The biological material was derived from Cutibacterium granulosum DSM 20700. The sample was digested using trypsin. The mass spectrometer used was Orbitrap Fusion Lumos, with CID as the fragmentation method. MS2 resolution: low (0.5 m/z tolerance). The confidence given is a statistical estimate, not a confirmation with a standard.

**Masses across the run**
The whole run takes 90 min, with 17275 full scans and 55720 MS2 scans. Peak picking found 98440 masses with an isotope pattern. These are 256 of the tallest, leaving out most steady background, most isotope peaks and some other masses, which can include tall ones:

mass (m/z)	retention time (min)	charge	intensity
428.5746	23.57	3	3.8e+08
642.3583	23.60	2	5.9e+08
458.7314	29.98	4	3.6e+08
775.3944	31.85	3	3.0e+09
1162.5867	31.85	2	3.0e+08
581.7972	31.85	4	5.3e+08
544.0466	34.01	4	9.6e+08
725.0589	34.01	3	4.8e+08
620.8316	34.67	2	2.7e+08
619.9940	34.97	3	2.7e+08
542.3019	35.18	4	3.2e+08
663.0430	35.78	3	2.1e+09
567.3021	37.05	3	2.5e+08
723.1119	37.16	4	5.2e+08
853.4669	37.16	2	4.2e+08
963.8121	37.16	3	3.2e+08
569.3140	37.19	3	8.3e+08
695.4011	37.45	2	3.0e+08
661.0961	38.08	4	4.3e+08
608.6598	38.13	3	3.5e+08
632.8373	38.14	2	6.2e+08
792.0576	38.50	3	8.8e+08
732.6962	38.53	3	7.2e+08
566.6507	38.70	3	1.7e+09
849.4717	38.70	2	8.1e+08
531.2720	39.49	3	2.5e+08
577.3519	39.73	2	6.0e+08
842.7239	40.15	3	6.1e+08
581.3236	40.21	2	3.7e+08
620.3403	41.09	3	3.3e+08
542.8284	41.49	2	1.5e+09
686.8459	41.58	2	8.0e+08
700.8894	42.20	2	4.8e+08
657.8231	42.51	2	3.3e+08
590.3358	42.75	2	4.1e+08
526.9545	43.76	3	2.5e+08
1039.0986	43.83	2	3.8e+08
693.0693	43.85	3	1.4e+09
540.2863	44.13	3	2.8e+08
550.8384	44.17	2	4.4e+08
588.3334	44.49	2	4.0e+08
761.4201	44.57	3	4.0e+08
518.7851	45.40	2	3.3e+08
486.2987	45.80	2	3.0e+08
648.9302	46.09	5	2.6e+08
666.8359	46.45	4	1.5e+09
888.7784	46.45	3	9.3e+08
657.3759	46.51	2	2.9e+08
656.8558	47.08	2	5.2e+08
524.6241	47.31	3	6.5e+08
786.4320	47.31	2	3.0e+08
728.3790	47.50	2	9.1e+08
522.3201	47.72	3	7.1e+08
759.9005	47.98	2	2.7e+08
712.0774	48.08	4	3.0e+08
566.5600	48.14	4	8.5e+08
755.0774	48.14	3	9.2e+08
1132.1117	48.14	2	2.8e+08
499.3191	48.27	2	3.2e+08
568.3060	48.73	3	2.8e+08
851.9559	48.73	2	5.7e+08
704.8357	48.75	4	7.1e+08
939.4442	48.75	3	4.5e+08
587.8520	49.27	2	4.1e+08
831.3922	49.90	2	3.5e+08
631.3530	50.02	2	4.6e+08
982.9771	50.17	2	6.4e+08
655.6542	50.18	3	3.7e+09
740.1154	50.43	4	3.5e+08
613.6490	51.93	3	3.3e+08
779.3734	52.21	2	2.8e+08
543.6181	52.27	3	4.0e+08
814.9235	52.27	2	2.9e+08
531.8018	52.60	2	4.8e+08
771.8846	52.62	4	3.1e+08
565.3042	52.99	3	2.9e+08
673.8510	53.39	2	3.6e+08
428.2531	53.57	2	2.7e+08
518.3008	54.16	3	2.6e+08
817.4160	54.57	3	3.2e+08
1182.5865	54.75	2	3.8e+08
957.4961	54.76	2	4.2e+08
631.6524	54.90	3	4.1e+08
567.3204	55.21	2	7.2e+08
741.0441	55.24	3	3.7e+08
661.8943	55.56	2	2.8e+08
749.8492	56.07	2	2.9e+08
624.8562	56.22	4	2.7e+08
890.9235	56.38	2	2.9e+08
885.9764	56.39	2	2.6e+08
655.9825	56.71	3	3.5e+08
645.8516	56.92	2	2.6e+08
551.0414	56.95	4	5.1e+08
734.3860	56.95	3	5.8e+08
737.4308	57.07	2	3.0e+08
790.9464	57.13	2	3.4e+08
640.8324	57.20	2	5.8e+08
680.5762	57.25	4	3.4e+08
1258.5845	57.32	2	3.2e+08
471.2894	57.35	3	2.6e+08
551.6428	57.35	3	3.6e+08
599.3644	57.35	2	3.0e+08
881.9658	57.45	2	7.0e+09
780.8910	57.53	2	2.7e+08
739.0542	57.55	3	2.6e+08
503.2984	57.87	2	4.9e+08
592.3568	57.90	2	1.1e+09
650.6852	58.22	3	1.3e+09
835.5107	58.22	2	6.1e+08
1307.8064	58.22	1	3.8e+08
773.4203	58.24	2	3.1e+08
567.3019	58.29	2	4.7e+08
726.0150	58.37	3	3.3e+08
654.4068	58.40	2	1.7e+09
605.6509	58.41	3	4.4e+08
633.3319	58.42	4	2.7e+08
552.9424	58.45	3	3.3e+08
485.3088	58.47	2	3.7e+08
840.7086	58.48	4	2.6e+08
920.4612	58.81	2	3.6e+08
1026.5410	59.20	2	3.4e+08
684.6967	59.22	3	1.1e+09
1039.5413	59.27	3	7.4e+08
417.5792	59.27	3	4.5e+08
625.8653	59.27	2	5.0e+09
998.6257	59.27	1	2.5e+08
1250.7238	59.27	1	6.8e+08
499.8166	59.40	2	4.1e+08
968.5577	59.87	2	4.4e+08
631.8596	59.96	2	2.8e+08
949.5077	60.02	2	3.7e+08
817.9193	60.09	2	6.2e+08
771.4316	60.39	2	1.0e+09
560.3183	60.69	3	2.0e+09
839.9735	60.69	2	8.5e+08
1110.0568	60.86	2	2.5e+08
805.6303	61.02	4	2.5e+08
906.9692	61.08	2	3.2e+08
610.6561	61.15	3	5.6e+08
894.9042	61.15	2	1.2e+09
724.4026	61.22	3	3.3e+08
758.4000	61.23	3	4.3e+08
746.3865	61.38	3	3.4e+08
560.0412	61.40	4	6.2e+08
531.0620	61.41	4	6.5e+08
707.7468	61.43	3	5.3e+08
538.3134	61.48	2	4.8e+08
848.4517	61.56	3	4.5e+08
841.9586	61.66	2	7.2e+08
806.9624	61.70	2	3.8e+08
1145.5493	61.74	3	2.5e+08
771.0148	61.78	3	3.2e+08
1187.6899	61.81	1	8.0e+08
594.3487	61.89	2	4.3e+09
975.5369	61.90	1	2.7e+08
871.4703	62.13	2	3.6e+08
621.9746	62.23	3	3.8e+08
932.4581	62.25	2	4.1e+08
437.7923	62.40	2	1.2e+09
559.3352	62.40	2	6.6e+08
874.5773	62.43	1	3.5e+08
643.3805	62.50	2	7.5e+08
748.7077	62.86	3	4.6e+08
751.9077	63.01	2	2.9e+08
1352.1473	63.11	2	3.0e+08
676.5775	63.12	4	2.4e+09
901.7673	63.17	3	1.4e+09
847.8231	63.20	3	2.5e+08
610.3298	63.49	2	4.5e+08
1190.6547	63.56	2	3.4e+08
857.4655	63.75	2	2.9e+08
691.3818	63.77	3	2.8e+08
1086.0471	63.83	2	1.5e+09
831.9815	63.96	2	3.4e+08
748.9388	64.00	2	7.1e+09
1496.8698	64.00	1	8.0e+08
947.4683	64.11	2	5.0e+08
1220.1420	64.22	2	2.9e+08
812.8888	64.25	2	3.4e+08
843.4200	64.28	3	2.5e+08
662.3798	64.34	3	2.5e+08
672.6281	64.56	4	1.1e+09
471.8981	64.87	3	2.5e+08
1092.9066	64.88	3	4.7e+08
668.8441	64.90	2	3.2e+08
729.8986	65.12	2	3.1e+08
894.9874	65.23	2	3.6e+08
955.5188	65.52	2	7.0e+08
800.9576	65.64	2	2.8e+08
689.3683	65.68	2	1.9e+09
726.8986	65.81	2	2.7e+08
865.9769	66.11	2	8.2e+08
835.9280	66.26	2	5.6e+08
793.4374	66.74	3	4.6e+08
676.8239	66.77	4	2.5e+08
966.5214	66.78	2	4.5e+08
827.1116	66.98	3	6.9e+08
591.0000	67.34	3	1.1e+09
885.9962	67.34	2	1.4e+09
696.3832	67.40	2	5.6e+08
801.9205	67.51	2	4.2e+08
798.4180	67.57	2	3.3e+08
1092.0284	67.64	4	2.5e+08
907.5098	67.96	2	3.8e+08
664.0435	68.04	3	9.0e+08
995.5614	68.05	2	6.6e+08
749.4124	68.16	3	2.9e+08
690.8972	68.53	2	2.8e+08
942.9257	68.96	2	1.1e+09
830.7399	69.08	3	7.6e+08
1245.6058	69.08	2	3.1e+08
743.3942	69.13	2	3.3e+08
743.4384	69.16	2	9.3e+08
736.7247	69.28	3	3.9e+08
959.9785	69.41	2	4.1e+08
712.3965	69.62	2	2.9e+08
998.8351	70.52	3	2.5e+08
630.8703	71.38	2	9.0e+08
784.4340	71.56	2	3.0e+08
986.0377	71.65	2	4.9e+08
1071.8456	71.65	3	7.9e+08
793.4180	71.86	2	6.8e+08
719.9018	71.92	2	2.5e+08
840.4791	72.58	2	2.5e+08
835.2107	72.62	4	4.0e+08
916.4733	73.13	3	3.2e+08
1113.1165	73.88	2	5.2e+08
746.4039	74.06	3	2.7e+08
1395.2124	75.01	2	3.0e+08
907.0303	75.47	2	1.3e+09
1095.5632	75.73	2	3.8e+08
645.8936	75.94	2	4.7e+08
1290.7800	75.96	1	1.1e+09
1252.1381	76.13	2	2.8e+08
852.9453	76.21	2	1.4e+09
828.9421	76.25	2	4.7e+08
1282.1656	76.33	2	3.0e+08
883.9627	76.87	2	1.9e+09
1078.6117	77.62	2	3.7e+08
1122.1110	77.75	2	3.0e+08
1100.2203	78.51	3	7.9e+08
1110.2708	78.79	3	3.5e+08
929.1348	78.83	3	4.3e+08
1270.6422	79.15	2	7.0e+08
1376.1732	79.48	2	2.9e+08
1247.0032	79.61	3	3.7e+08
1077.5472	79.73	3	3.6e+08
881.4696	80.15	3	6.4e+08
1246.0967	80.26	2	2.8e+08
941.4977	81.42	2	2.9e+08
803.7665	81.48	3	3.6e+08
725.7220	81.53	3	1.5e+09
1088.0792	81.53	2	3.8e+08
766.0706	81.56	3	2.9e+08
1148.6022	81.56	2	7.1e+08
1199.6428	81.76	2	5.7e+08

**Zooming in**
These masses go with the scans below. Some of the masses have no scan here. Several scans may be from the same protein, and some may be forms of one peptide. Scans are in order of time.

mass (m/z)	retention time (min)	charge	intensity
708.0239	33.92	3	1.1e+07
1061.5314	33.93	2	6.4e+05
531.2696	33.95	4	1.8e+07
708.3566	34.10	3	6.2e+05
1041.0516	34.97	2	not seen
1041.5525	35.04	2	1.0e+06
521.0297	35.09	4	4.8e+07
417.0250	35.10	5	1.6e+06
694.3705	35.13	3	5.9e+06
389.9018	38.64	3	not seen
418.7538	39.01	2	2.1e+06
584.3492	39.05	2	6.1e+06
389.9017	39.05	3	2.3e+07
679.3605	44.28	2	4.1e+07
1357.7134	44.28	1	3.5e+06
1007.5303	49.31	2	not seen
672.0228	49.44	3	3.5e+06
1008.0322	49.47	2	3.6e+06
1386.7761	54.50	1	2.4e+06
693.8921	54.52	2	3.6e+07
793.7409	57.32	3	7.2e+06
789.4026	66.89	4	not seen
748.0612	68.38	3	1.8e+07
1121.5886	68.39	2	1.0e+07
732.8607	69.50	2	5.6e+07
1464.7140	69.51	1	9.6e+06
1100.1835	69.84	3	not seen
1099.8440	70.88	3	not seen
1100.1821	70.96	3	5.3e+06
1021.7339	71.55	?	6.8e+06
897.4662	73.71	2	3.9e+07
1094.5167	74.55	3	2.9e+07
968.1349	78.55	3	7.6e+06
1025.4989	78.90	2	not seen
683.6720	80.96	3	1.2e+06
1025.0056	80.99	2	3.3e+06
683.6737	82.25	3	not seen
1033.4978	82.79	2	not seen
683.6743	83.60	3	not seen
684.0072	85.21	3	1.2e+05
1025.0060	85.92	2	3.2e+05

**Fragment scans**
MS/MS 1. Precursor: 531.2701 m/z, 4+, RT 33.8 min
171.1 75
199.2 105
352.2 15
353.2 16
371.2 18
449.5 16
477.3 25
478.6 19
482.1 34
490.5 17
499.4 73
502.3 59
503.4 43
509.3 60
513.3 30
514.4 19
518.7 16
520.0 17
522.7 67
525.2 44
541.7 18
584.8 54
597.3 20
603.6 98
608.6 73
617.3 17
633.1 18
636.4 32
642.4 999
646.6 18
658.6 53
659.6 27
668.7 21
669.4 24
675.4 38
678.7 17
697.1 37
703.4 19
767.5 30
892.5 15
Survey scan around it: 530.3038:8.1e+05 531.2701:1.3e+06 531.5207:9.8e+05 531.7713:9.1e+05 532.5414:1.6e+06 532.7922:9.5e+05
Peak annotations: y16^3 at 584.8; y18^3 +TA at 642.4; b2 +VV at 199.2; b10^2 at 499.4; b6-18 at 597.3; a2 at 171.1
Candidate: VVTAEDGTSHIDNLSAHLSR - very likely
Source protein: Aminotransferase, class IV (H641_02828, U1FD50)

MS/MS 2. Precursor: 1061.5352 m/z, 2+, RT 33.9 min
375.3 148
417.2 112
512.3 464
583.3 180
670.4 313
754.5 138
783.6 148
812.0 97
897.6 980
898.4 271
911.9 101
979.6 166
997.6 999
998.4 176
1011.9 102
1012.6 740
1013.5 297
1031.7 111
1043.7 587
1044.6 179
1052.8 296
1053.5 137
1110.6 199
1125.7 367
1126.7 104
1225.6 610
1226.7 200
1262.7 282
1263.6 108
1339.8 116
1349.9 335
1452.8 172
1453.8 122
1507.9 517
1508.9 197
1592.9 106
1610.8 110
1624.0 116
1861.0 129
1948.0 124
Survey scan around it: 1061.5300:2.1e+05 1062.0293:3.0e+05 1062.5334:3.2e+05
Peak annotations: y3 +LSR at 375.3; y4 +H at 512.3; y5 +A at 583.3; y6 +S at 670.4; y7 +L at 783.6; y8 +N at 897.6; y9 +D at 1012.6; y10 +I at 1125.7; y11 +H at 1262.7; y12 +S at 1349.9; y14 +GT at 1507.9; y14^2 at 754.5; y15^2 +D at 812.0; y17^2 +AE at 911.9; y19^2 +VT at 1011.9; b10 at 997.6; b11 +I at 1110.6; b12 +D at 1225.6; b13 +N at 1339.8; b14 +L at 1452.8; b16 +SA at 1610.8; b18 +HL at 1861.0; b19 +S at 1948.0; b10-18 at 979.6; b16-18 at 1592.9; parent-18^2 at 1052.8; y8 iso1 at 898.4; y9 iso1 at 1013.5; y10 iso1 at 1126.7; b12 iso1 at 1226.7; y11 iso1 at 1263.6; b14 iso1 at 1453.8; y14 iso1 at 1508.9
Candidate: VVTAEDGTSHIDNLSAHLSR - near certain
Source protein: Aminotransferase, class IV (H641_02828, U1FD50)

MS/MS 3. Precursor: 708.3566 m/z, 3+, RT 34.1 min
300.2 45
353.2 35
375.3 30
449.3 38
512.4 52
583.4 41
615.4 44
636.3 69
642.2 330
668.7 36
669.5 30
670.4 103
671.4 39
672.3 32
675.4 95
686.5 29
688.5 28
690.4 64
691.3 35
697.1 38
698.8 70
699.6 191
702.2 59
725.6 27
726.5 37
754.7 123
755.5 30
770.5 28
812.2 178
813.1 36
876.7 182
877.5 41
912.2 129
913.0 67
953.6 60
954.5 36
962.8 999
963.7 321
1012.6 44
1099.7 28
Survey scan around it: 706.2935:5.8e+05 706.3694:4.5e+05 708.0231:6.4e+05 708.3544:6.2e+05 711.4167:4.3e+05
Peak annotations: y3 +LSR at 375.3; y4 +H at 512.4; y5 +A at 583.4; y6 +S at 670.4; y8^2 +NL at 449.3; y9 +D at 1012.6; y12^2 +SHI at 675.4; y14^2 +GT at 754.7; y15^2 +D at 812.2; y16^2 +E at 876.7; y17^2 +A at 912.2; y18^2 +T at 962.8; y18^3 at 642.2; b3 +VVT at 300.2; b6 +AED at 615.4; b15^2 at 770.5; b4-18 at 353.2; b8-18 at 755.5; y6 iso1 at 671.4
Candidate: VVTAEDGTSHIDNLSAHLSR isolated at M+1 - near certain
Source protein: Aminotransferase, class IV (H641_02828, U1FD50)

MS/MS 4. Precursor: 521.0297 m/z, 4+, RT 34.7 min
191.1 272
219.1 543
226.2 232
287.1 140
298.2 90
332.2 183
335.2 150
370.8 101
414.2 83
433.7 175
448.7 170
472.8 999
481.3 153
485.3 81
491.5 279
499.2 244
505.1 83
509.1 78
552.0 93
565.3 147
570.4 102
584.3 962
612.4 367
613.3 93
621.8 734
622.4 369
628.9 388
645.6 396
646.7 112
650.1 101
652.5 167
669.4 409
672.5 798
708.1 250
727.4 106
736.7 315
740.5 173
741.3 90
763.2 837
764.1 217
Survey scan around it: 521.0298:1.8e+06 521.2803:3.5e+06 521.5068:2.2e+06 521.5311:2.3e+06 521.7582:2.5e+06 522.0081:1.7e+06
Peak annotations: y4 at 565.3; y10^2 at 650.1; y10^3 at 433.7; y12^2 +PE at 763.2; y12^3 at 509.1; y14^3 +PK at 584.3; y15^3 +I at 621.8; y16^3 +A at 645.6; b2 +FA at 219.1; b3 +I at 332.2; a2 at 191.1
Candidate: FAIPKPEPLRTEHENFR - very likely
Source protein: Dehydrogenase (L860_08840, A0A9X5LTY0)

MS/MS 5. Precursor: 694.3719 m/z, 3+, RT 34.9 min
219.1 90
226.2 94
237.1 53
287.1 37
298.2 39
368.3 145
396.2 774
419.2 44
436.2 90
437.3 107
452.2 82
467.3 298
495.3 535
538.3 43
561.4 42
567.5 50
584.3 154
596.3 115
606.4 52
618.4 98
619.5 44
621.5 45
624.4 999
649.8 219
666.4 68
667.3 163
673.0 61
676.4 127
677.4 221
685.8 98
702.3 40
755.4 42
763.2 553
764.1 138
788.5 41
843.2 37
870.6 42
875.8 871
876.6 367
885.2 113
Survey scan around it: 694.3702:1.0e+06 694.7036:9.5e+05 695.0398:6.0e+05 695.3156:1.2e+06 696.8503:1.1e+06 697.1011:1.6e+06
The same neutral mass as scan 4, in a different charge state and at about the same time. The peaks in common include scan 4's b2, y10^2, y12^2 and y14^3.
Peak annotations: y3 +NFR at 436.2; y5 +HE at 702.3; y10^2 at 649.8; y12^2 +PE at 763.2; y14^2 +PK at 875.8; y14^3 at 584.3; b2 +FA at 219.1; y3-17 at 419.2; a7 at 755.4
Candidate: FAIPKPEPLRTEHENFR - very likely
Source protein: Dehydrogenase (L860_08840, A0A9X5LTY0)

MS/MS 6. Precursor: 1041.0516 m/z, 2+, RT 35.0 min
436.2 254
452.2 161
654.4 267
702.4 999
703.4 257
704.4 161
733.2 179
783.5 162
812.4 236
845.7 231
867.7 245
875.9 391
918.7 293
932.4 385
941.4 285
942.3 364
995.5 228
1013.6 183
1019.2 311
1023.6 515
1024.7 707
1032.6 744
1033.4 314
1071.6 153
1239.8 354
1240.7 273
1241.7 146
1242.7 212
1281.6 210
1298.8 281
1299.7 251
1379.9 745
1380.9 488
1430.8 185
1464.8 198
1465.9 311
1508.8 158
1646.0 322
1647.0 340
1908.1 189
Same neutral mass as scan 5, in a different charge state and at about the same time. Recurring here: scan 5's y3, y5 and y14^2.
Peak annotations: y3 +NFR at 436.2; y5 +HE at 702.4; y7 +TE at 932.4; y10 +PLR at 1298.8; y14^2 at 875.9; b6 at 654.4; b7 +E at 783.5; b12 at 1379.9; b14 +HE at 1646.0; y8-17 at 1071.6; y10-17 at 1281.6; y5 iso1 at 703.4; y10 iso1 at 1299.7; b12 iso1 at 1380.9; b14 iso1 at 1647.0
Candidate: FAIPKPEPLRTEHENFR - very likely
Source protein: Dehydrogenase (L860_08840, A0A9X5LTY0)

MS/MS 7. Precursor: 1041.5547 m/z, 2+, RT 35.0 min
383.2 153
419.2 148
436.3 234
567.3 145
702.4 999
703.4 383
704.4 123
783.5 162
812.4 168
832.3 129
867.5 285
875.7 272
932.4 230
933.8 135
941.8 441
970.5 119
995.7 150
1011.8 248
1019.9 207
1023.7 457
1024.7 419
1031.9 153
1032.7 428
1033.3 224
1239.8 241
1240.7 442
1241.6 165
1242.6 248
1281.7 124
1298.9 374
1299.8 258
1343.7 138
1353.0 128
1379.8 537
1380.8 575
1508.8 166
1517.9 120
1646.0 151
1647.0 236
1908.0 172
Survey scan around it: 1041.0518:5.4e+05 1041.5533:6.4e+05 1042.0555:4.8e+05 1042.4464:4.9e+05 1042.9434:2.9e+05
Peak annotations: y3 +NFR at 436.3; y5 +HE at 702.4; y7 +TE at 932.4; y10 +PLR at 1298.9; y14^2 at 875.7; b7 at 783.5; b12 at 1379.8; b14 +HE at 1646.0; y3-17 at 419.2; y10-17 at 1281.7; parent-18^2 at 1031.9; y5 iso1 at 703.4; y10 iso1 at 1299.8; b12 iso1 at 1380.8
Candidate: FAIPKPEPLRTEHENFR isolated at M+1 - very likely
Source protein: Dehydrogenase (L860_08840, A0A9X5LTY0)

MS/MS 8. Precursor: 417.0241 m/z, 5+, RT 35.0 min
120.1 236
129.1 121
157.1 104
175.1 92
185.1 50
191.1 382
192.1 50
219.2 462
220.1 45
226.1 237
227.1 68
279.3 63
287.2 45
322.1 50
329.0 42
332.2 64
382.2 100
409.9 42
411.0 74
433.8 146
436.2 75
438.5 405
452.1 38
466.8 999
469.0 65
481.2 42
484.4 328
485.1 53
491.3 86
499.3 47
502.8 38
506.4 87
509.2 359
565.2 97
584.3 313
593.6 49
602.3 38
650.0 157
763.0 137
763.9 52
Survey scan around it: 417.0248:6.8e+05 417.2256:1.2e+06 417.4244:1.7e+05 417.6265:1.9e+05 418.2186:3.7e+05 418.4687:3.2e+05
The same neutral mass as scan 4, at another charge and at about the same time. The peaks in common include that scan's b2, b3, y4, y10^2, y10^3, y12^2, y12^3 and y14^3.
Peak annotations: y1 +R at 175.1; y2 +F at 322.1; y3 +N at 436.2; y4 +E at 565.2; y7^2 +TEH at 466.8; y10^2 +PLR at 650.0; y10^3 at 433.8; y12^2 +PE at 763.0; y12^3 at 509.2; y14^3 +PK at 584.3; b2 +FA at 219.2; b3 +I at 332.2; b5^2 +PK at 279.3; b13^3 at 506.4; y1-18 at 157.1; a2 at 191.1; Imm-F at 120.1
Candidate: FAIPKPEPLRTEHENFR - near certain
Source protein: Dehydrogenase (L860_08840, A0A9X5LTY0)

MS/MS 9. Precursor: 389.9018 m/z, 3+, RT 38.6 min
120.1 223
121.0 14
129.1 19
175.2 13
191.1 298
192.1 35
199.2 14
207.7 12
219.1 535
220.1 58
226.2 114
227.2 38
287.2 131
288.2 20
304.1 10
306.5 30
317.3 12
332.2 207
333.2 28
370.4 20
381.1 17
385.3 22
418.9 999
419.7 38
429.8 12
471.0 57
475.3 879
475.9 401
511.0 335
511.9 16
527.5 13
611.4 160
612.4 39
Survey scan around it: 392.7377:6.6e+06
Compared with scan 8, this peptide measures about 913.40 Da lighter. The peaks in common include that scan's b2 and b3. Moved by the same mass, divided by the ion's charge: scan 8's y12^2 to 306.5 (y5^2 here).
Peak annotations: y3 +PLR at 385.3; y5 +PE at 611.4; y5^2 at 306.5; y6^2 +K at 370.4; y7^2 +P at 418.9; y8^2 +I at 475.3; y9^2 +A at 511.0; b2 +FA at 219.1; b3 +I at 332.2; a2 at 191.1; Imm-F at 120.1; y5 iso1 at 612.4
Candidate: FAIPKPEPLR - near certain
Source protein: Dehydrogenase (L860_08840, A0A9X5LTY0)

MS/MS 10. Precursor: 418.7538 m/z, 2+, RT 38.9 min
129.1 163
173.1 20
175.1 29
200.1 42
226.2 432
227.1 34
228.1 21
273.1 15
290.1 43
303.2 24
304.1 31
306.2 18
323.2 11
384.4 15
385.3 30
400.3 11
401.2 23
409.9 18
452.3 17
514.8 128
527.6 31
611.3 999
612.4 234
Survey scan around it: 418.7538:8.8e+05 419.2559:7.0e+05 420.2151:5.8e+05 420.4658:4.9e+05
Peak annotations: y1 +R at 175.1; y3 +PL at 385.3; y5 +PE at 611.3; b2 +PK at 226.2; b4 +PE at 452.3; y5 iso1 at 612.4
Candidate: PKPEPLR - very likely
Source protein: Dehydrogenase (L860_08840, A0A9X5LTY0)

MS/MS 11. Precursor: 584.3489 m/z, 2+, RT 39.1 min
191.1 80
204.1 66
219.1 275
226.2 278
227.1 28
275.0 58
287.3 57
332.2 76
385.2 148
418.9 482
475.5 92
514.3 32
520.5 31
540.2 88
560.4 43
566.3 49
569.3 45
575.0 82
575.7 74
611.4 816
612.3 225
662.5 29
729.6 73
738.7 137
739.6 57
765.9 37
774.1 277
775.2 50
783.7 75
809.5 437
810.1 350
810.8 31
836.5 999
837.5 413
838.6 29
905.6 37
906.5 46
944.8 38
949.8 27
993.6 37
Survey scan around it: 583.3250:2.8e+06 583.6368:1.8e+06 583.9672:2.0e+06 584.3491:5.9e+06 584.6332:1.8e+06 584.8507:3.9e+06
Same neutral mass as scan 9, in a different charge state and at about the same time. Shared peaks include that scan's b2, b3, y3, y5, y7^2 and y8^2.
Peak annotations: y3 +PLR at 385.2; y4 +E at 514.3; y5 +P at 611.4; y7 +PK at 836.5; y7^2 at 418.9; y8^2 +I at 475.5; b2 +FA at 219.1; b3 +I at 332.2; b9 at 993.6; b5-17 at 540.2; a2 at 191.1; y5 iso1 at 612.3; y7 iso1 at 837.5
Candidate: FAIPKPEPLR - near certain
Source protein: Dehydrogenase (L860_08840, A0A9X5LTY0)

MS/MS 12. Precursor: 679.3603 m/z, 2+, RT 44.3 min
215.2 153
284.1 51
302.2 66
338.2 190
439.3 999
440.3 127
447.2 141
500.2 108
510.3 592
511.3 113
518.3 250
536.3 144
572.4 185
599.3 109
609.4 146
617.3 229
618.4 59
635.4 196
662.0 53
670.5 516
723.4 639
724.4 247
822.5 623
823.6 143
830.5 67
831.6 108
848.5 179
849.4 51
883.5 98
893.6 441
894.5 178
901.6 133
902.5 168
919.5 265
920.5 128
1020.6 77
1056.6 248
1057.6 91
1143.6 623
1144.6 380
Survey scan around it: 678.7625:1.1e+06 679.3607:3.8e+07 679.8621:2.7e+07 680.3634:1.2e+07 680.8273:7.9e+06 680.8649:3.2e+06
Peak annotations: y2 +YR at 338.2; y3 +T at 439.3; y4 +A at 510.3; y5 +V at 609.4; y6 +N at 723.4; y7 +V at 822.5; y8 +A at 893.6; y9 +Y at 1056.6; y10 +S at 1143.6; y10^2 at 572.4; b2 +TL at 215.2; b3 +S at 302.2; b5 +YA at 536.3; b6 +V at 635.4; b8 +NV at 848.5; b9 +A at 919.5; b10 +T at 1020.6; b3-18 at 284.1; b4-18 at 447.2; b5-18 at 518.3; b6-18 at 617.3; b8-18 at 830.5; b8-17 at 831.6; b9-18 at 901.6; b9-17 at 902.5; parent-18^2 at 670.5; y3 iso1 at 440.3; y4 iso1 at 511.3; y6 iso1 at 724.4; y7 iso1 at 823.6; b8 iso1 at 849.4; y8 iso1 at 894.5; b9 iso1 at 920.5; y9 iso1 at 1057.6; y10 iso1 at 1144.6
Candidate: TLSYAVNVATYR - near certain
Source protein: Aminotransferase, class IV (H641_02828, U1FD50)

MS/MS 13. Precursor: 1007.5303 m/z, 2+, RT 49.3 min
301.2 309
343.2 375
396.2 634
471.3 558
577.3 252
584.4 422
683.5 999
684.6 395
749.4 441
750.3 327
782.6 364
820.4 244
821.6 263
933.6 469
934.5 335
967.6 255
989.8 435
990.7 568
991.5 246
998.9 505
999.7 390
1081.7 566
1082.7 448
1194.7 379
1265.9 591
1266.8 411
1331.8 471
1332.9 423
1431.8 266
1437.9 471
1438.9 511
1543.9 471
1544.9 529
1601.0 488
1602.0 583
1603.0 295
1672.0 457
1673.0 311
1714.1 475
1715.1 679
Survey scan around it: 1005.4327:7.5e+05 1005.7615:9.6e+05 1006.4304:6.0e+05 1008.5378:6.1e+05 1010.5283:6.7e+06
Peak annotations: y3 +PAR at 343.2; y4 +Q at 471.3; y5 +I at 584.4; y6 +V at 683.5; y7 +V at 782.6; y9 +NA at 967.6; y10 +N at 1081.7; y11 +I at 1194.7; y12 +A at 1265.9; y14 +GD at 1437.9; y15 +Y at 1601.0; y16 +L at 1714.1; b2 +HY at 301.2; b4 +LY at 577.3; b6 +GD at 749.4; b7 +A at 820.4; b8 +I at 933.6; b12 at 1331.8; b14 +VI at 1543.9; b15 +Q at 1672.0; b3-18 at 396.2; parent-18^2 at 998.9; y6 iso1 at 684.6; b8 iso1 at 934.5; y10 iso1 at 1082.7; y12 iso1 at 1266.8; b12 iso1 at 1332.9; y14 iso1 at 1438.9; b14 iso1 at 1544.9; y15 iso1 at 1602.0; b15 iso1 at 1673.0
Candidate: HYLYGDAINNAVVIQPAR - near certain
Source protein: NADH:ubiquinone oxidoreductase subunit L (L860_00965, A0A9X5R1X3)

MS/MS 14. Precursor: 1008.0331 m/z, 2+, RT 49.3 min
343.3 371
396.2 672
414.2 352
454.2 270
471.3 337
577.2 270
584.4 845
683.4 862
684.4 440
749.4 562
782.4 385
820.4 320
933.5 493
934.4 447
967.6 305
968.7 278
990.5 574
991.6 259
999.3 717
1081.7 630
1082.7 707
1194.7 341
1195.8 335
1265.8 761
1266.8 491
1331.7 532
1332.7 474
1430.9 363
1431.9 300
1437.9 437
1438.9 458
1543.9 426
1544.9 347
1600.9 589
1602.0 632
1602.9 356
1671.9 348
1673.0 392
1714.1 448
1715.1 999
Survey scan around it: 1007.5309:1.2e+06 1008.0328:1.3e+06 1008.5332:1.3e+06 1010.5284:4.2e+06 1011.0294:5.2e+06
Peak annotations: y3 +PAR at 343.3; y4 +Q at 471.3; y5 +I at 584.4; y6 +V at 683.4; y7 +V at 782.4; y9 +NA at 967.6; y10 +N at 1081.7; y11 +I at 1194.7; y12 +A at 1265.8; y14 +GD at 1437.9; y15 +Y at 1600.9; y16 +L at 1714.1; b3 +HYL at 414.2; b4 +Y at 577.2; b6 +GD at 749.4; b7 +A at 820.4; b8 +I at 933.5; b12 at 1331.7; b13 +V at 1430.9; b14 +I at 1543.9; b15 +Q at 1671.9; y4-17 at 454.2; b3-18 at 396.2; y6 iso1 at 684.4; y12 iso1 at 1266.8; b12 iso1 at 1332.7; b13 iso1 at 1431.9; y14 iso1 at 1438.9; b14 iso1 at 1544.9; y15 iso1 at 1602.0; b15 iso1 at 1673.0
Candidate: HYLYGDAINNAVVIQPAR isolated at M+1 - near certain
Source protein: NADH:ubiquinone oxidoreductase subunit L (L860_00965, A0A9X5R1X3)

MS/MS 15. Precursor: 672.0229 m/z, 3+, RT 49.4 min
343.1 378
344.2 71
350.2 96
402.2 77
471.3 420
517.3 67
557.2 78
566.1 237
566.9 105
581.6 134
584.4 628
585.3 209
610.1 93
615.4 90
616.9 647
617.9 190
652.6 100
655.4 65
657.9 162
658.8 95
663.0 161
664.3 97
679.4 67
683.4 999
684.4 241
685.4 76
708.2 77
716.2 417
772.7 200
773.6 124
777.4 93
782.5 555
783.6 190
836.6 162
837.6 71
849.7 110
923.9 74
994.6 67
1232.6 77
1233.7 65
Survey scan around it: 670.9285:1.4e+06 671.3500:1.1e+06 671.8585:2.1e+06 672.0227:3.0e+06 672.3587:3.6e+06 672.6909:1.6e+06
The same neutral mass as scan 13, at another charge and at about the same time. Shared peaks include scan 13's y3, y4, y5, y6 and y7.
Peak annotations: y3 +PAR at 343.1; y4 +Q at 471.3; y5 +I at 584.4; y6 +V at 683.4; y7 +V at 782.5; b10^2 at 581.6; b11 +A at 1232.6; b11^2 at 616.9; b13^2 +VV at 716.2; b14^2 +I at 772.7; b15^2 +Q at 836.6; y5 iso1 at 585.3; y6 iso1 at 684.4; y7 iso1 at 783.6; b11 iso1 at 1233.7
Candidate: HYLYGDAINNAVVIQPAR - very likely
Source protein: NADH:ubiquinone oxidoreductase subunit L (L860_00965, A0A9X5R1X3)

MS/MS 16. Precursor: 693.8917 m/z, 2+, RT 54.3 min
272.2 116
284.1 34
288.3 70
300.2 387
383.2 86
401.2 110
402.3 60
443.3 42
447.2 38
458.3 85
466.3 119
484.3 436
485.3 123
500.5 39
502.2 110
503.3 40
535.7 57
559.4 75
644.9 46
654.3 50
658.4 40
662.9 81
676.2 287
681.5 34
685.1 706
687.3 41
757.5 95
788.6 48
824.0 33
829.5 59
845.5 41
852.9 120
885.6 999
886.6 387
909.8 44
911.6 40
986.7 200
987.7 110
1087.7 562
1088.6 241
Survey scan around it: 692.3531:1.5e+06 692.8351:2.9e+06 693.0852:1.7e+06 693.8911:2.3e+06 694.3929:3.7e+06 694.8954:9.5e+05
Peak annotations: y2 +LR at 288.3; y4 +GI at 458.3; y5 +T at 559.4; y7 +GA at 687.3; y8 +T at 788.6; y9 +P at 885.6; y9^2 at 443.3; y11 +TT at 1087.7; b2 +LW at 300.2; b4 +TT at 502.2; b7 +PTG at 757.5; b3-18 at 383.2; b4-18 at 484.3; b9-18 at 911.6; a2 at 272.2; b3 or y3 at 401.2; y10 or b10 at 986.7; parent-18^2 at 685.1; b4-18 iso1 at 485.3; b4 iso1 at 503.3; y9 iso1 at 886.6; y11 iso1 at 1088.6
Candidate: LWTTPTGATGILR - near certain
Source protein: Aminotransferase, class IV (H641_02828, U1FD50)

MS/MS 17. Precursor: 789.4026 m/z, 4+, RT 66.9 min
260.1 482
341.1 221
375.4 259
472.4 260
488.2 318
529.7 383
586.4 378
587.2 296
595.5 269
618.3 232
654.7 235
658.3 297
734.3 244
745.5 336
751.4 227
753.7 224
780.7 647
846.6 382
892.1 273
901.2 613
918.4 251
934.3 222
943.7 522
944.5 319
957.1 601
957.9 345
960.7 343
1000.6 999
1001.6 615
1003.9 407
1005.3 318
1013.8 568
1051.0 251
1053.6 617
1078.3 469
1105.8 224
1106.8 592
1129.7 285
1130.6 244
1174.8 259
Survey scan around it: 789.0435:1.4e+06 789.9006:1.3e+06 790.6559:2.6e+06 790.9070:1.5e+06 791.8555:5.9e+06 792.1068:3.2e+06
Peak annotations: y3 +VEK at 375.4; y6 +GLL at 658.3; y7 +S at 745.5; y8 +T at 846.6; y9 +P at 943.7; y9^2 at 472.4; y10 +G at 1000.6; y11 +E at 1129.7; y15^2 at 780.7; y21^2 at 1105.8; b11^2 at 529.7; b19^2 at 957.1; b20^2 +L at 1013.8; b21^2 +E at 1078.3; b22^2 +G at 1106.8; b29^3 at 960.7; b30^3 +E at 1003.9; b5 or y4 at 488.2; y10 iso1 at 1001.6; y11 iso1 at 1130.6
Candidate: HAAAHGADDVIFTSSDGFLLEGPTSGLLVEK - very likely
Source protein: Aminotransferase, class IV (H641_02828, U1FD50)

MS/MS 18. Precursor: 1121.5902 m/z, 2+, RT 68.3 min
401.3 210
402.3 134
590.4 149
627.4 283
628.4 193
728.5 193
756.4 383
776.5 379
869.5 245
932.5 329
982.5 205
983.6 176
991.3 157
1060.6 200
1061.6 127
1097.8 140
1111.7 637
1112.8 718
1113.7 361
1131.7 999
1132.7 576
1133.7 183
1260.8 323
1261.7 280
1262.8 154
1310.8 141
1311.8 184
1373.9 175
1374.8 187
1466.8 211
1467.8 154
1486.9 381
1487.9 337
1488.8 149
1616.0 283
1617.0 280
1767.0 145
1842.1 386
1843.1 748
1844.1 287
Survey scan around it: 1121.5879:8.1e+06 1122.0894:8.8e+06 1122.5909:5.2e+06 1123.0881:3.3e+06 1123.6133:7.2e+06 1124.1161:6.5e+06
Peak annotations: y6 at 590.4; y7 +W at 776.5; y9 +GV at 932.5; y10 +Q at 1060.6; y11 +A at 1131.7; y12 +E at 1260.8; y13 +L at 1373.9; y14 +L at 1486.9; y15 +E at 1616.0; y17 +PE at 1842.1; b3 +LMR at 401.3; b5 +PE at 627.4; b6 +E at 756.4; b7 +L at 869.5; b8 +L at 982.5; b9 +E at 1111.7; b11 +AQ at 1310.8; b13 +GV at 1466.8; a6 at 728.5; parent-18^2 at 1112.8; y10 iso1 at 1061.6; y11 iso1 at 1132.7; y12 iso1 at 1261.7; y13 iso1 at 1374.8; b13 iso1 at 1467.8; y14 iso1 at 1487.9; y15 iso1 at 1617.0
Candidate: LMRPEELLEAQGVWLASSGR - near certain
Source protein: Aminotransferase, class IV (H641_02828, U1FD50)

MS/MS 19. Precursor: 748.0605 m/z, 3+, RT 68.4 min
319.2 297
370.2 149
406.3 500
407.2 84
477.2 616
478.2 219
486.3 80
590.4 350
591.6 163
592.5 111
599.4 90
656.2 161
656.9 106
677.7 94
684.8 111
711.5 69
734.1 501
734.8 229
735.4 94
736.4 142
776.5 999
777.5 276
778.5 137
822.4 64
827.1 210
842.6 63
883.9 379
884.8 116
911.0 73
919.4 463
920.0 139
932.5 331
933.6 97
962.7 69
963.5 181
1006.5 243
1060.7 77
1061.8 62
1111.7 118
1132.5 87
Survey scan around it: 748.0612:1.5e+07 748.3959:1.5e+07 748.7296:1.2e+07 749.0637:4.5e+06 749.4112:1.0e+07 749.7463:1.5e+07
The same neutral mass as scan 18, in a different charge state and at about the same time. Shared peaks include scan 18's b9, y6, y7, y9 and y10.
Peak annotations: y3 +SGR at 319.2; y4 +S at 406.3; y5 +A at 477.2; y6 +L at 590.4; y7 +W at 776.5; y9 +GV at 932.5; y10 +Q at 1060.7; b9 at 1111.7; b11^2 +AQ at 656.2; b12^2 +G at 684.8; b13^2 +V at 734.1; b14^2 +W at 827.1; b15^2 +L at 883.9; b16^2 +A at 919.4; b17^2 +S at 962.7; b18^2 +S at 1006.5; a5 at 599.4; y4 iso1 at 407.2; y5 iso1 at 478.2; y7 iso1 at 777.5; y9 iso1 at 933.6; y10 iso1 at 1061.8
Candidate: LMRPEELLEAQGVWLASSGR - near certain
Source protein: Aminotransferase, class IV (H641_02828, U1FD50)

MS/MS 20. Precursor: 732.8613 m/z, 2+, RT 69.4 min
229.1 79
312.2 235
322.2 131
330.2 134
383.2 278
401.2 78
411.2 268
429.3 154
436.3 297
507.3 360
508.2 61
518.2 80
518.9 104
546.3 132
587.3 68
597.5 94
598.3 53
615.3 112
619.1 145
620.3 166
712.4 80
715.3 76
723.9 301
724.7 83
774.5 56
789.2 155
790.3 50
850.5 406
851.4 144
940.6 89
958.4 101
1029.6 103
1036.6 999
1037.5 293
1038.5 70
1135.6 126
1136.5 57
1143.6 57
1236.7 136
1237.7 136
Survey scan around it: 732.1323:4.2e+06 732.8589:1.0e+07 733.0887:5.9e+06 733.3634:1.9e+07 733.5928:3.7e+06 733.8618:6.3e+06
Peak annotations: y2 +FR at 322.2; y3 +N at 436.3; y4 +A at 507.3; y5 +I at 620.3; y7 +DD at 850.5; y8 +W at 1036.6; y8^2 at 518.9; y9 +V at 1135.6; y10 +T at 1236.7; y10^2 at 619.1; b2 +VE at 229.1; b3 +T at 330.2; b4 +V at 429.3; b5 +W at 615.3; b8 +DDI at 958.4; b9 +A at 1029.6; b10 +N at 1143.6; b3-18 at 312.2; b4-18 at 411.2; b5-17 at 598.3; b6-18 at 712.4; b8-18 at 940.6; a4 at 401.2; a5 at 587.3; parent-18^2 at 723.9; parent-17^2 at 724.7; y4 iso1 at 508.2; y7 iso1 at 851.4; y8 iso1 at 1037.5; y9 iso1 at 1136.5
Candidate: VETVWDDIANFR - near certain
Source protein: Dehydrogenase (L860_08840, A0A9X5LTY0)

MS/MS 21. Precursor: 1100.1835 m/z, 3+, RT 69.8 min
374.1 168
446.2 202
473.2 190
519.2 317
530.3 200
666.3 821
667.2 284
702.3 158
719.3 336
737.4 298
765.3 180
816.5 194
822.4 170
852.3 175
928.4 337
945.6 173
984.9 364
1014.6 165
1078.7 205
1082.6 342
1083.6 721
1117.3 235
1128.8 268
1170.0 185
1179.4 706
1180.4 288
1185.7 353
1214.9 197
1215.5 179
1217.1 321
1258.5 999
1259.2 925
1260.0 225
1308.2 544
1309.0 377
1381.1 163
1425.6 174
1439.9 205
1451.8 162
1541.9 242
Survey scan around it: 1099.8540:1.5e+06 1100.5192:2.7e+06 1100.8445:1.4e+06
Peak annotations: y4 at 446.2; y13 at 1541.9; y17^2 at 928.4; y18^2 +L at 984.9; y20^2 +C(cam)Q at 1128.8; y21^2 +T at 1179.4; y22^2 +A at 1214.9; y23^2 +S at 1258.5; y24^2 +V at 1308.2; b4-18 at 519.2; b6-18 at 765.3; b7-18 at 852.3; b12-18 at 1425.6
Candidate: EYEDM(ox)VSATC(cam)QLSGGLMSNHLVN(deam)WLTPTK - toss-up; alternatively EYEDM(ox)VSATC(cam)QLSGGLMSN(deam)HLVNWLTPTK - long shot; alternatively EYEDM(ox)VSATC(cam)QLSGGLMSNHLVNWLTPTK isolated at M+1 - long shot
Source protein: Dehydrogenase (L860_08840, A0A9X5LTY0)

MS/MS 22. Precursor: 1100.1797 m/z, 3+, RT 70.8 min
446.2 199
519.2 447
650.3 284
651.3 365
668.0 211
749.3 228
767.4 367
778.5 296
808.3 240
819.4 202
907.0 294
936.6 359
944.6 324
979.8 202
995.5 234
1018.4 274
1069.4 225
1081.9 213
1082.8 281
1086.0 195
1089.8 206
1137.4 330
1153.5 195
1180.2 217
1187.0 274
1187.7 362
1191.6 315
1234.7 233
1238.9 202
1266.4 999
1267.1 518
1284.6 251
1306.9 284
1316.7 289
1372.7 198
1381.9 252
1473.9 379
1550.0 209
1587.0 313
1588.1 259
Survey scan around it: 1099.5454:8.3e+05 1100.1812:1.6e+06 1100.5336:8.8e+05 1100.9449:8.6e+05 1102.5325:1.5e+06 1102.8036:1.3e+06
Peak annotations: y4 at 446.2; y17^2 at 936.6; y20^2 +C(cam)QL at 1137.4; y21^2 +T at 1187.7; y23^2 +SA at 1266.4; y25^2 +MV at 1381.9; b5 at 668.0; b6 +V at 767.4; b17^2 at 944.6; y25-18^2 at 1372.7; b4-18 at 519.2; b5-18 at 650.3; b6-18 at 749.3
Candidate: EYEDMVSATC(cam)QLSGGLM(ox)SNHLVN(deam)WLTPTK - toss-up; alternatively EYEDMVSATC(cam)QLSGGLM(ox)SN(deam)HLVNWLTPTK - long shot
Source protein: Dehydrogenase (L860_08840, A0A9X5LTY0)

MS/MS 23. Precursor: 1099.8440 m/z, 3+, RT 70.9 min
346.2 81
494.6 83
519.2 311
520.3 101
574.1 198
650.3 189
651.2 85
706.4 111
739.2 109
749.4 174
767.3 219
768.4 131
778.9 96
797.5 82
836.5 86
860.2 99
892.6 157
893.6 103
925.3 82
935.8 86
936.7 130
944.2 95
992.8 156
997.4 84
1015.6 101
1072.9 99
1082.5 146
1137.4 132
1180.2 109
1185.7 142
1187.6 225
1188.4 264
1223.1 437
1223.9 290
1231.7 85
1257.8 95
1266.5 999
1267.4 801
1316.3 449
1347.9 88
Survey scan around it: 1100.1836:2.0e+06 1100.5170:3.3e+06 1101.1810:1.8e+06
Peak annotations: y13^2 at 778.9; y16^2 +GGL at 892.6; y18^2 +LS at 992.8; y21^2 +TC(cam)Q at 1187.6; y22^2 +A at 1223.1; y23^2 +S at 1266.5; b6 at 767.3; b8 +SA at 925.3; b4-18 at 519.2; b5-18 at 650.3; a6 at 739.2; y17^2 or b17-18^2 at 935.8; b4-18 iso1 at 520.3; b5-18 iso1 at 651.2; b6 iso1 at 768.4
Candidate: EYEDMVSATC(cam)QLSGGLM(ox)SNHLVNWLTPTK - very likely
Source protein: Dehydrogenase (L860_08840, A0A9X5LTY0)

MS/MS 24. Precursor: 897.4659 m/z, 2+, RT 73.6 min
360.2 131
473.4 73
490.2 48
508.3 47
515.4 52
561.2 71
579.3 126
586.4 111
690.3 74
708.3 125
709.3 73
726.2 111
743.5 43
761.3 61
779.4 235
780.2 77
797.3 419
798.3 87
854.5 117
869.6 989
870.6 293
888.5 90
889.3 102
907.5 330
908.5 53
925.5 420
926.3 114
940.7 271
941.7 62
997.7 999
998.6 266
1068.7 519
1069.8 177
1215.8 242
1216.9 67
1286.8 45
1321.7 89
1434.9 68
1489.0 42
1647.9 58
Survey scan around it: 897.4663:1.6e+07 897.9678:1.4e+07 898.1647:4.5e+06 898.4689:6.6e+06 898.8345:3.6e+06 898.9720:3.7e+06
Peak annotations: y4 at 360.2; y5 +L at 473.4; y6 +L at 586.4; y8 +PW at 869.6; y9 +A at 940.7; y10 +G at 997.7; y11 +A at 1068.7; y12 +F at 1215.8; y13 +A at 1286.8; y15 +SD at 1489.0; b5 at 508.3; b6 +A at 579.3; b7 +F at 726.2; b8 +A at 797.3; b9 +G at 854.5; b10 +A at 925.5; b13 +PWL at 1321.7; b14 +L at 1434.9; b17 +GGV at 1647.9; b5-18 at 490.2; b6-18 at 561.2; b7-18 at 708.3; b8-18 at 779.4; b10-18 at 907.5; parent-18^2 at 888.5; parent-17^2 at 889.3; b8-18 iso1 at 780.2; b8 iso1 at 798.3; y8 iso1 at 870.6; b10 iso1 at 926.3; y9 iso1 at 941.7; y10 iso1 at 998.6; y11 iso1 at 1069.8; y12 iso1 at 1216.9
Candidate: GFTSDAFAGAPWLLGGVK - near certain
Source protein: Aminotransferase, class IV (H641_02828, U1FD50)

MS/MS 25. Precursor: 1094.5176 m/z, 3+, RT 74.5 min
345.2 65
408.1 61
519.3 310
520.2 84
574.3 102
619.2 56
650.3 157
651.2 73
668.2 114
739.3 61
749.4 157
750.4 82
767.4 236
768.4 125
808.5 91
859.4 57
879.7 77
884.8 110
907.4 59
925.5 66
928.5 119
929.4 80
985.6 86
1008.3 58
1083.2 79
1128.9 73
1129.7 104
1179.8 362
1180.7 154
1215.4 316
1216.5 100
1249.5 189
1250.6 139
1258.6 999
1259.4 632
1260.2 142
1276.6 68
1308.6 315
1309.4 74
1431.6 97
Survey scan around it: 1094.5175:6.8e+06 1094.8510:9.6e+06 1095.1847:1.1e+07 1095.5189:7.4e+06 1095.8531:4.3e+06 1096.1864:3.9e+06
Against scan 23, this peptide measures about 15.98 Da lighter. Shared peaks include scan 23's b6 and b8. Moved by the same mass, divided by the ion's charge: that scan's y16^2 to 884.8, y23^2 to 1258.6.
Peak annotations: y3 +PTK at 345.2; y7 at 859.4; y16^2 at 884.8; y17^3 +S at 619.2; y20^2 +C(cam)QL at 1128.9; y23^2 +SAT at 1258.6; b5 at 668.2; b6 +V at 767.4; b8 +SA at 925.5; b4-18 at 519.3; b5-18 at 650.3; b6-18 at 749.4; b8-18 at 907.4; b9-18 at 1008.3; a6 at 739.3; y23-18^2 or y23-17^2 at 1249.5; b4-18 iso1 at 520.2; b5-18 iso1 at 651.2; b6-18 iso1 at 750.4; b6 iso1 at 768.4
Candidate: EYEDMVSATC(cam)QLSGGLMSNHLVNWLTPTK - very likely
Source protein: Dehydrogenase (L860_08840, A0A9X5LTY0)

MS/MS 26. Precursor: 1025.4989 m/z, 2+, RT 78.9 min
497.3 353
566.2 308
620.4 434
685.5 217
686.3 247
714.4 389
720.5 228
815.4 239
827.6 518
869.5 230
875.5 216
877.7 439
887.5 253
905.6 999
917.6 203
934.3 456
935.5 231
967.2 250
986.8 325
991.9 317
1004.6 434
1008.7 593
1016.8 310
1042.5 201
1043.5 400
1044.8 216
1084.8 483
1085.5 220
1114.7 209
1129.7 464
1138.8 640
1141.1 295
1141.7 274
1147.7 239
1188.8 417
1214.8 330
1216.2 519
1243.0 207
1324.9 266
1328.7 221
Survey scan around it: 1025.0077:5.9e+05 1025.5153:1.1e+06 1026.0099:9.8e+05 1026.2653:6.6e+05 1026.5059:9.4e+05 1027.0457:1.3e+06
Peak annotations: y6 at 714.4; y7 +T at 815.4; y9 +DL at 1043.5; y10 +A at 1114.7; y12 +LT at 1328.7; parent-18^2 at 1016.8
Candidate: GMFVADTLTADLTFYAN(deam)AK - toss-up
Source protein: Dehydrogenase (L860_08840, A0A9X5LTY0), if the peptide is right

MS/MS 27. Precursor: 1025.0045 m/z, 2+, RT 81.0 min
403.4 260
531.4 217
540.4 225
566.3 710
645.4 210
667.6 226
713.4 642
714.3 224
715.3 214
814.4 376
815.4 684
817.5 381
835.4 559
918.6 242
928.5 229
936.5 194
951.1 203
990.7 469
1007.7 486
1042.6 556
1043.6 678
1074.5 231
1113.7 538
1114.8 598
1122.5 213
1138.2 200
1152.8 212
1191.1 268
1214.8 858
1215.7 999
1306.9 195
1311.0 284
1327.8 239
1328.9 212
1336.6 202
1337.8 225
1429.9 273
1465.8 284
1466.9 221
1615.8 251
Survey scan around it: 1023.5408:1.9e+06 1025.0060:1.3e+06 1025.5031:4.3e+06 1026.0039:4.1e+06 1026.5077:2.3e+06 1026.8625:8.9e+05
Peak annotations: y4 at 403.4; y5 +Y at 566.3; y6 +F at 713.4; y7 +T at 814.4; y9 +DL at 1042.6; y10 +A at 1113.7; y11 +T at 1214.8; y12 +L at 1327.8; b8 at 835.4; b9 +T at 936.5; b10 +A at 1007.7; b11 +D at 1122.5; b13 +LT at 1336.6; b8-18 at 817.5; b9-18 at 918.6; b14-18 at 1465.8; y6 iso1 at 714.3; y12 iso1 at 1328.9; b14-18 iso1 at 1466.9
Candidate: GMFVADTLTADLTFYANAK - near certain
Source protein: Dehydrogenase (L860_08840, A0A9X5LTY0)

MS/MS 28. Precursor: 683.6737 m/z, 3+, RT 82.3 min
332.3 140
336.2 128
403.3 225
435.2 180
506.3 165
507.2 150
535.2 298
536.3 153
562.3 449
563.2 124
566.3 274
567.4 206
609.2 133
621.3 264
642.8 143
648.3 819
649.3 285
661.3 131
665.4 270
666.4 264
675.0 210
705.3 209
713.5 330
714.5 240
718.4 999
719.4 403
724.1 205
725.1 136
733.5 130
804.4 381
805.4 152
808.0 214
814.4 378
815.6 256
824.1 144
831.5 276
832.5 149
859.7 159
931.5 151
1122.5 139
The same neutral mass as scan 27, in a different charge state. The peaks in common include that scan's b11, y4, y5, y6 and y7.
Peak annotations: y3 +NAK at 332.3; y4 +A at 403.3; y5 +Y at 566.3; y6 +F at 713.5; y7 +T at 814.4; y15^2 at 808.0; y17^2 +FV at 931.5; b3 +GMF at 336.2; b4 +V at 435.2; b5 +A at 506.3; b6 +D at 621.3; b11 at 1122.5; b15^2 at 824.1; b16^2 +A at 859.7; b14-18^2 at 733.5; y7 iso1 at 815.6
Candidate: GMFVADTLTADLTFYANAK - near certain
Source protein: Dehydrogenase (L860_08840, A0A9X5LTY0)

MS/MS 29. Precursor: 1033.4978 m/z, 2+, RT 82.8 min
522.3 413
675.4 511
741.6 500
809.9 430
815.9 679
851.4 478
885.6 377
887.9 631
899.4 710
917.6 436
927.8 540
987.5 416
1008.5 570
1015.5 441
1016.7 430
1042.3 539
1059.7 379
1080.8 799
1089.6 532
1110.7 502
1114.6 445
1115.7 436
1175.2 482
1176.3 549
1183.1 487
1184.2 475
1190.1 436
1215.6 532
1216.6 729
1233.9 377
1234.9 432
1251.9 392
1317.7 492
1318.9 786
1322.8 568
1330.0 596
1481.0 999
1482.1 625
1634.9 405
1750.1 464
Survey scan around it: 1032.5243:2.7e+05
Peak annotations: -
Candidate: not identified

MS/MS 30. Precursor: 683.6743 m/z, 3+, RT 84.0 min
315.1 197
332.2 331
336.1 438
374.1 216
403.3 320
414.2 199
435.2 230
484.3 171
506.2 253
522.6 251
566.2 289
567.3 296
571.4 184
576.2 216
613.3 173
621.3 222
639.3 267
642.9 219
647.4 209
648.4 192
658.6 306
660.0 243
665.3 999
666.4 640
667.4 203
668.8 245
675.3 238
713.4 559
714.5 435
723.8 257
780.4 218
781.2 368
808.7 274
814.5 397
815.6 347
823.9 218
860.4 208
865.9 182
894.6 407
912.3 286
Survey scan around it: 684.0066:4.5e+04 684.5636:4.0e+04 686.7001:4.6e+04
Same precursor as scan 28, but 2 min later. The peaks in common include that scan's b5, b6, b15^2, y3, y4, y5, y6 and y7.
Peak annotations: y3 +NAK at 332.2; y4 +A at 403.3; y5 +Y at 566.2; y6 +F at 713.4; y7 +T at 814.5; b3 +GMF at 336.1; b4 +V at 435.2; b5 +A at 506.2; b6 +D at 621.3; b13^2 at 668.8; b15^2 +FY at 823.9; y3-17 at 315.1; b13-18^2 at 660.0
Candidate: GMFVADTLTADLTFYANAK - near certain
Source protein: Dehydrogenase (L860_08840, A0A9X5LTY0)

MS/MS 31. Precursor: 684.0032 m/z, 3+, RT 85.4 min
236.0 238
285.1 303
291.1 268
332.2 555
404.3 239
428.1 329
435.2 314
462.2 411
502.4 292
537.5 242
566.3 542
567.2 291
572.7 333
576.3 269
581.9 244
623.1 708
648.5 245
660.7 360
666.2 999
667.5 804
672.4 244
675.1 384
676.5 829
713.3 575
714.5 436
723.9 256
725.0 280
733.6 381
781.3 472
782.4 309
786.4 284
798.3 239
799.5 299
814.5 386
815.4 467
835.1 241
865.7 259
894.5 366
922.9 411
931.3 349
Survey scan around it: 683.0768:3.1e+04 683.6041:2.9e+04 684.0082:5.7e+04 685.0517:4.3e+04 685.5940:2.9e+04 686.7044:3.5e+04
Peak annotations: y4 at 404.3; y7 +TFY at 815.4; y17^2 at 931.3; b4 at 435.2; y7-17 at 798.3; y15-18^2 at 799.5; b14-18^2 at 733.6
Candidate: GMFVADTLTADLTFYAN(deam)AK - toss-up; alternatively GMFVADTLTADLTFYANAK isolated at M+1 - long shot
Source protein: Dehydrogenase (L860_08840, A0A9X5LTY0), if the peptide is right

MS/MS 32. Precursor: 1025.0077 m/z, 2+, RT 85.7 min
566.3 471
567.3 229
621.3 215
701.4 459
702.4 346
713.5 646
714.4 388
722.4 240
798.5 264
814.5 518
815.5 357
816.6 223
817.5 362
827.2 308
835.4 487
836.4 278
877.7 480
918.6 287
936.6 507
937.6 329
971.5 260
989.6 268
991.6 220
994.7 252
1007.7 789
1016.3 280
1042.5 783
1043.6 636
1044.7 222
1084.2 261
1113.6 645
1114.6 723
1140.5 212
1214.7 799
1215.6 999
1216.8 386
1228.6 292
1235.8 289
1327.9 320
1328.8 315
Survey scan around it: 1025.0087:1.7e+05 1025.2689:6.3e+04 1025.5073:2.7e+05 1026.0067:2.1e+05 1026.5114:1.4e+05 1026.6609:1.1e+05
Same neutral mass as scan 30, in a different charge state, but 2 min later. Shared peaks include scan 30's b6, y5, y6 and y7.
Peak annotations: y5 at 566.3; y6 +F at 713.5; y7 +T at 814.5; y9 +DL at 1042.5; y10 +A at 1113.6; y11 +T at 1214.7; y12 +L at 1327.9; b6 at 621.3; b7 +T at 722.4; b8 +L at 835.4; b9 +T at 936.6; b10 +A at 1007.7; b12 +DL at 1235.8; b8-18 at 817.5; b9-18 at 918.6; b10-18 at 989.6; parent-18^2 at 1016.3; y5 iso1 at 567.3; y6 iso1 at 714.4; b8 iso1 at 836.4; b9 iso1 at 937.6; y9 iso1 at 1043.6; y12 iso1 at 1328.8
Candidate: GMFVADTLTADLTFYANAK - very likely
Source protein: Dehydrogenase (L860_08840, A0A9X5LTY0)

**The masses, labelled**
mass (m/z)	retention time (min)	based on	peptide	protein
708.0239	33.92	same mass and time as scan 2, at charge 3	VVTAEDGTSHIDNLSAHLSR	Aminotransferase, class IV (U1FD50)
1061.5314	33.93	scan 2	VVTAEDGTSHIDNLSAHLSR	Aminotransferase, class IV (U1FD50)
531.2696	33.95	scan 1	VVTAEDGTSHIDNLSAHLSR	Aminotransferase, class IV (U1FD50)
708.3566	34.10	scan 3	VVTAEDGTSHIDNLSAHLSR isolated at M+1	Aminotransferase, class IV (U1FD50)
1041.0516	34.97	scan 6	FAIPKPEPLRTEHENFR	Dehydrogenase (A0A9X5LTY0)
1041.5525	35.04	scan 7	FAIPKPEPLRTEHENFR isolated at M+1	Dehydrogenase (A0A9X5LTY0)
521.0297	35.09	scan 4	FAIPKPEPLRTEHENFR	Dehydrogenase (A0A9X5LTY0)
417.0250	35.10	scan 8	FAIPKPEPLRTEHENFR	Dehydrogenase (A0A9X5LTY0)
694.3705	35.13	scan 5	FAIPKPEPLRTEHENFR	Dehydrogenase (A0A9X5LTY0)
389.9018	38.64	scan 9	FAIPKPEPLR	Dehydrogenase (A0A9X5LTY0)
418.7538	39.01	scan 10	PKPEPLR	Dehydrogenase (A0A9X5LTY0)
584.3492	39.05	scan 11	FAIPKPEPLR	Dehydrogenase (A0A9X5LTY0)
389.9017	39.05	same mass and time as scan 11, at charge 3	FAIPKPEPLR	Dehydrogenase (A0A9X5LTY0)
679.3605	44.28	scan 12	TLSYAVNVATYR	Aminotransferase, class IV (U1FD50)
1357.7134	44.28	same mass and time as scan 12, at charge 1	TLSYAVNVATYR	Aminotransferase, class IV (U1FD50)
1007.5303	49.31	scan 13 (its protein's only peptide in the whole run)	HYLYGDAINNAVVIQPAR	NADH:ubiquinone oxidoreductase subunit L (A0A9X5R1X3) (rests on one peptide)
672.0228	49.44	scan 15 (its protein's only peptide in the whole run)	HYLYGDAINNAVVIQPAR	NADH:ubiquinone oxidoreductase subunit L (A0A9X5R1X3) (rests on one peptide)
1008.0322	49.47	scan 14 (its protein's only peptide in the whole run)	HYLYGDAINNAVVIQPAR isolated at M+1	NADH:ubiquinone oxidoreductase subunit L (A0A9X5R1X3) (rests on one peptide)
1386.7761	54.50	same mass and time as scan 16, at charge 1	LWTTPTGATGILR	Aminotransferase, class IV (U1FD50)
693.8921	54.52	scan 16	LWTTPTGATGILR	Aminotransferase, class IV (U1FD50)
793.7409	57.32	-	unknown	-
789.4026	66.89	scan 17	HAAAHGADDVIFTSSDGFLLEGPTSGLLVEK	Aminotransferase, class IV (U1FD50)
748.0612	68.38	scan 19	LMRPEELLEAQGVWLASSGR	Aminotransferase, class IV (U1FD50)
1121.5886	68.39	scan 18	LMRPEELLEAQGVWLASSGR	Aminotransferase, class IV (U1FD50)
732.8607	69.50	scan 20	VETVWDDIANFR	Dehydrogenase (A0A9X5LTY0)
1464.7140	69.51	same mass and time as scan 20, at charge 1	VETVWDDIANFR	Dehydrogenase (A0A9X5LTY0)
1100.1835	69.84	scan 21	EYEDM(ox)VSATC(cam)QLSGGLMSNHLVN(deam)WLTPTK (uncertain)	Dehydrogenase (A0A9X5LTY0)
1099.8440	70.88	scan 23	EYEDMVSATC(cam)QLSGGLM(ox)SNHLVNWLTPTK	Dehydrogenase (A0A9X5LTY0)
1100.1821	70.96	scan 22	EYEDMVSATC(cam)QLSGGLM(ox)SNHLVN(deam)WLTPTK (uncertain)	Dehydrogenase (A0A9X5LTY0)
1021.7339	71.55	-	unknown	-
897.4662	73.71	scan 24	GFTSDAFAGAPWLLGGVK	Aminotransferase, class IV (U1FD50)
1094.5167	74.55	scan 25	EYEDMVSATC(cam)QLSGGLMSNHLVNWLTPTK	Dehydrogenase (A0A9X5LTY0)
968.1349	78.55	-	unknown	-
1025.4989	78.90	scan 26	GMFVADTLTADLTFYAN(deam)AK (only a guess)	Dehydrogenase (A0A9X5LTY0), if the peptide is right
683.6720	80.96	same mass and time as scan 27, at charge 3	GMFVADTLTADLTFYANAK	Dehydrogenase (A0A9X5LTY0)
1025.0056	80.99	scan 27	GMFVADTLTADLTFYANAK	Dehydrogenase (A0A9X5LTY0)
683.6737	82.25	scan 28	GMFVADTLTADLTFYANAK	Dehydrogenase (A0A9X5LTY0)
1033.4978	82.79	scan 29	unknown	-
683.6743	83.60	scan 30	GMFVADTLTADLTFYANAK	Dehydrogenase (A0A9X5LTY0)
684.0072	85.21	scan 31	GMFVADTLTADLTFYAN(deam)AK (only a guess)	Dehydrogenase (A0A9X5LTY0), if the peptide is right
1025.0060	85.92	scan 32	GMFVADTLTADLTFYANAK	Dehydrogenase (A0A9X5LTY0)

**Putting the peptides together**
- Scans 1, 2, 3, 12, 16, 17, 18, 19 and 24: 6 peptides of Aminotransferase, class IV (H641_02828, U1FD50). These scans cover residues 59-78, 208-268, 272-284 and 306-325 of its 362 residues.
- Scans 4, 5, 6, 7, 8, 9, 10, 11, 20, 21, 22, 23, 25, 27, 28, 30 and 32: 6 peptides of Dehydrogenase (L860_08840, A0A9X5LTY0). These scans cover residues 196-224, 235-265 and 275-291 of its 330 residues. Scans 26 and 31 may belong here too.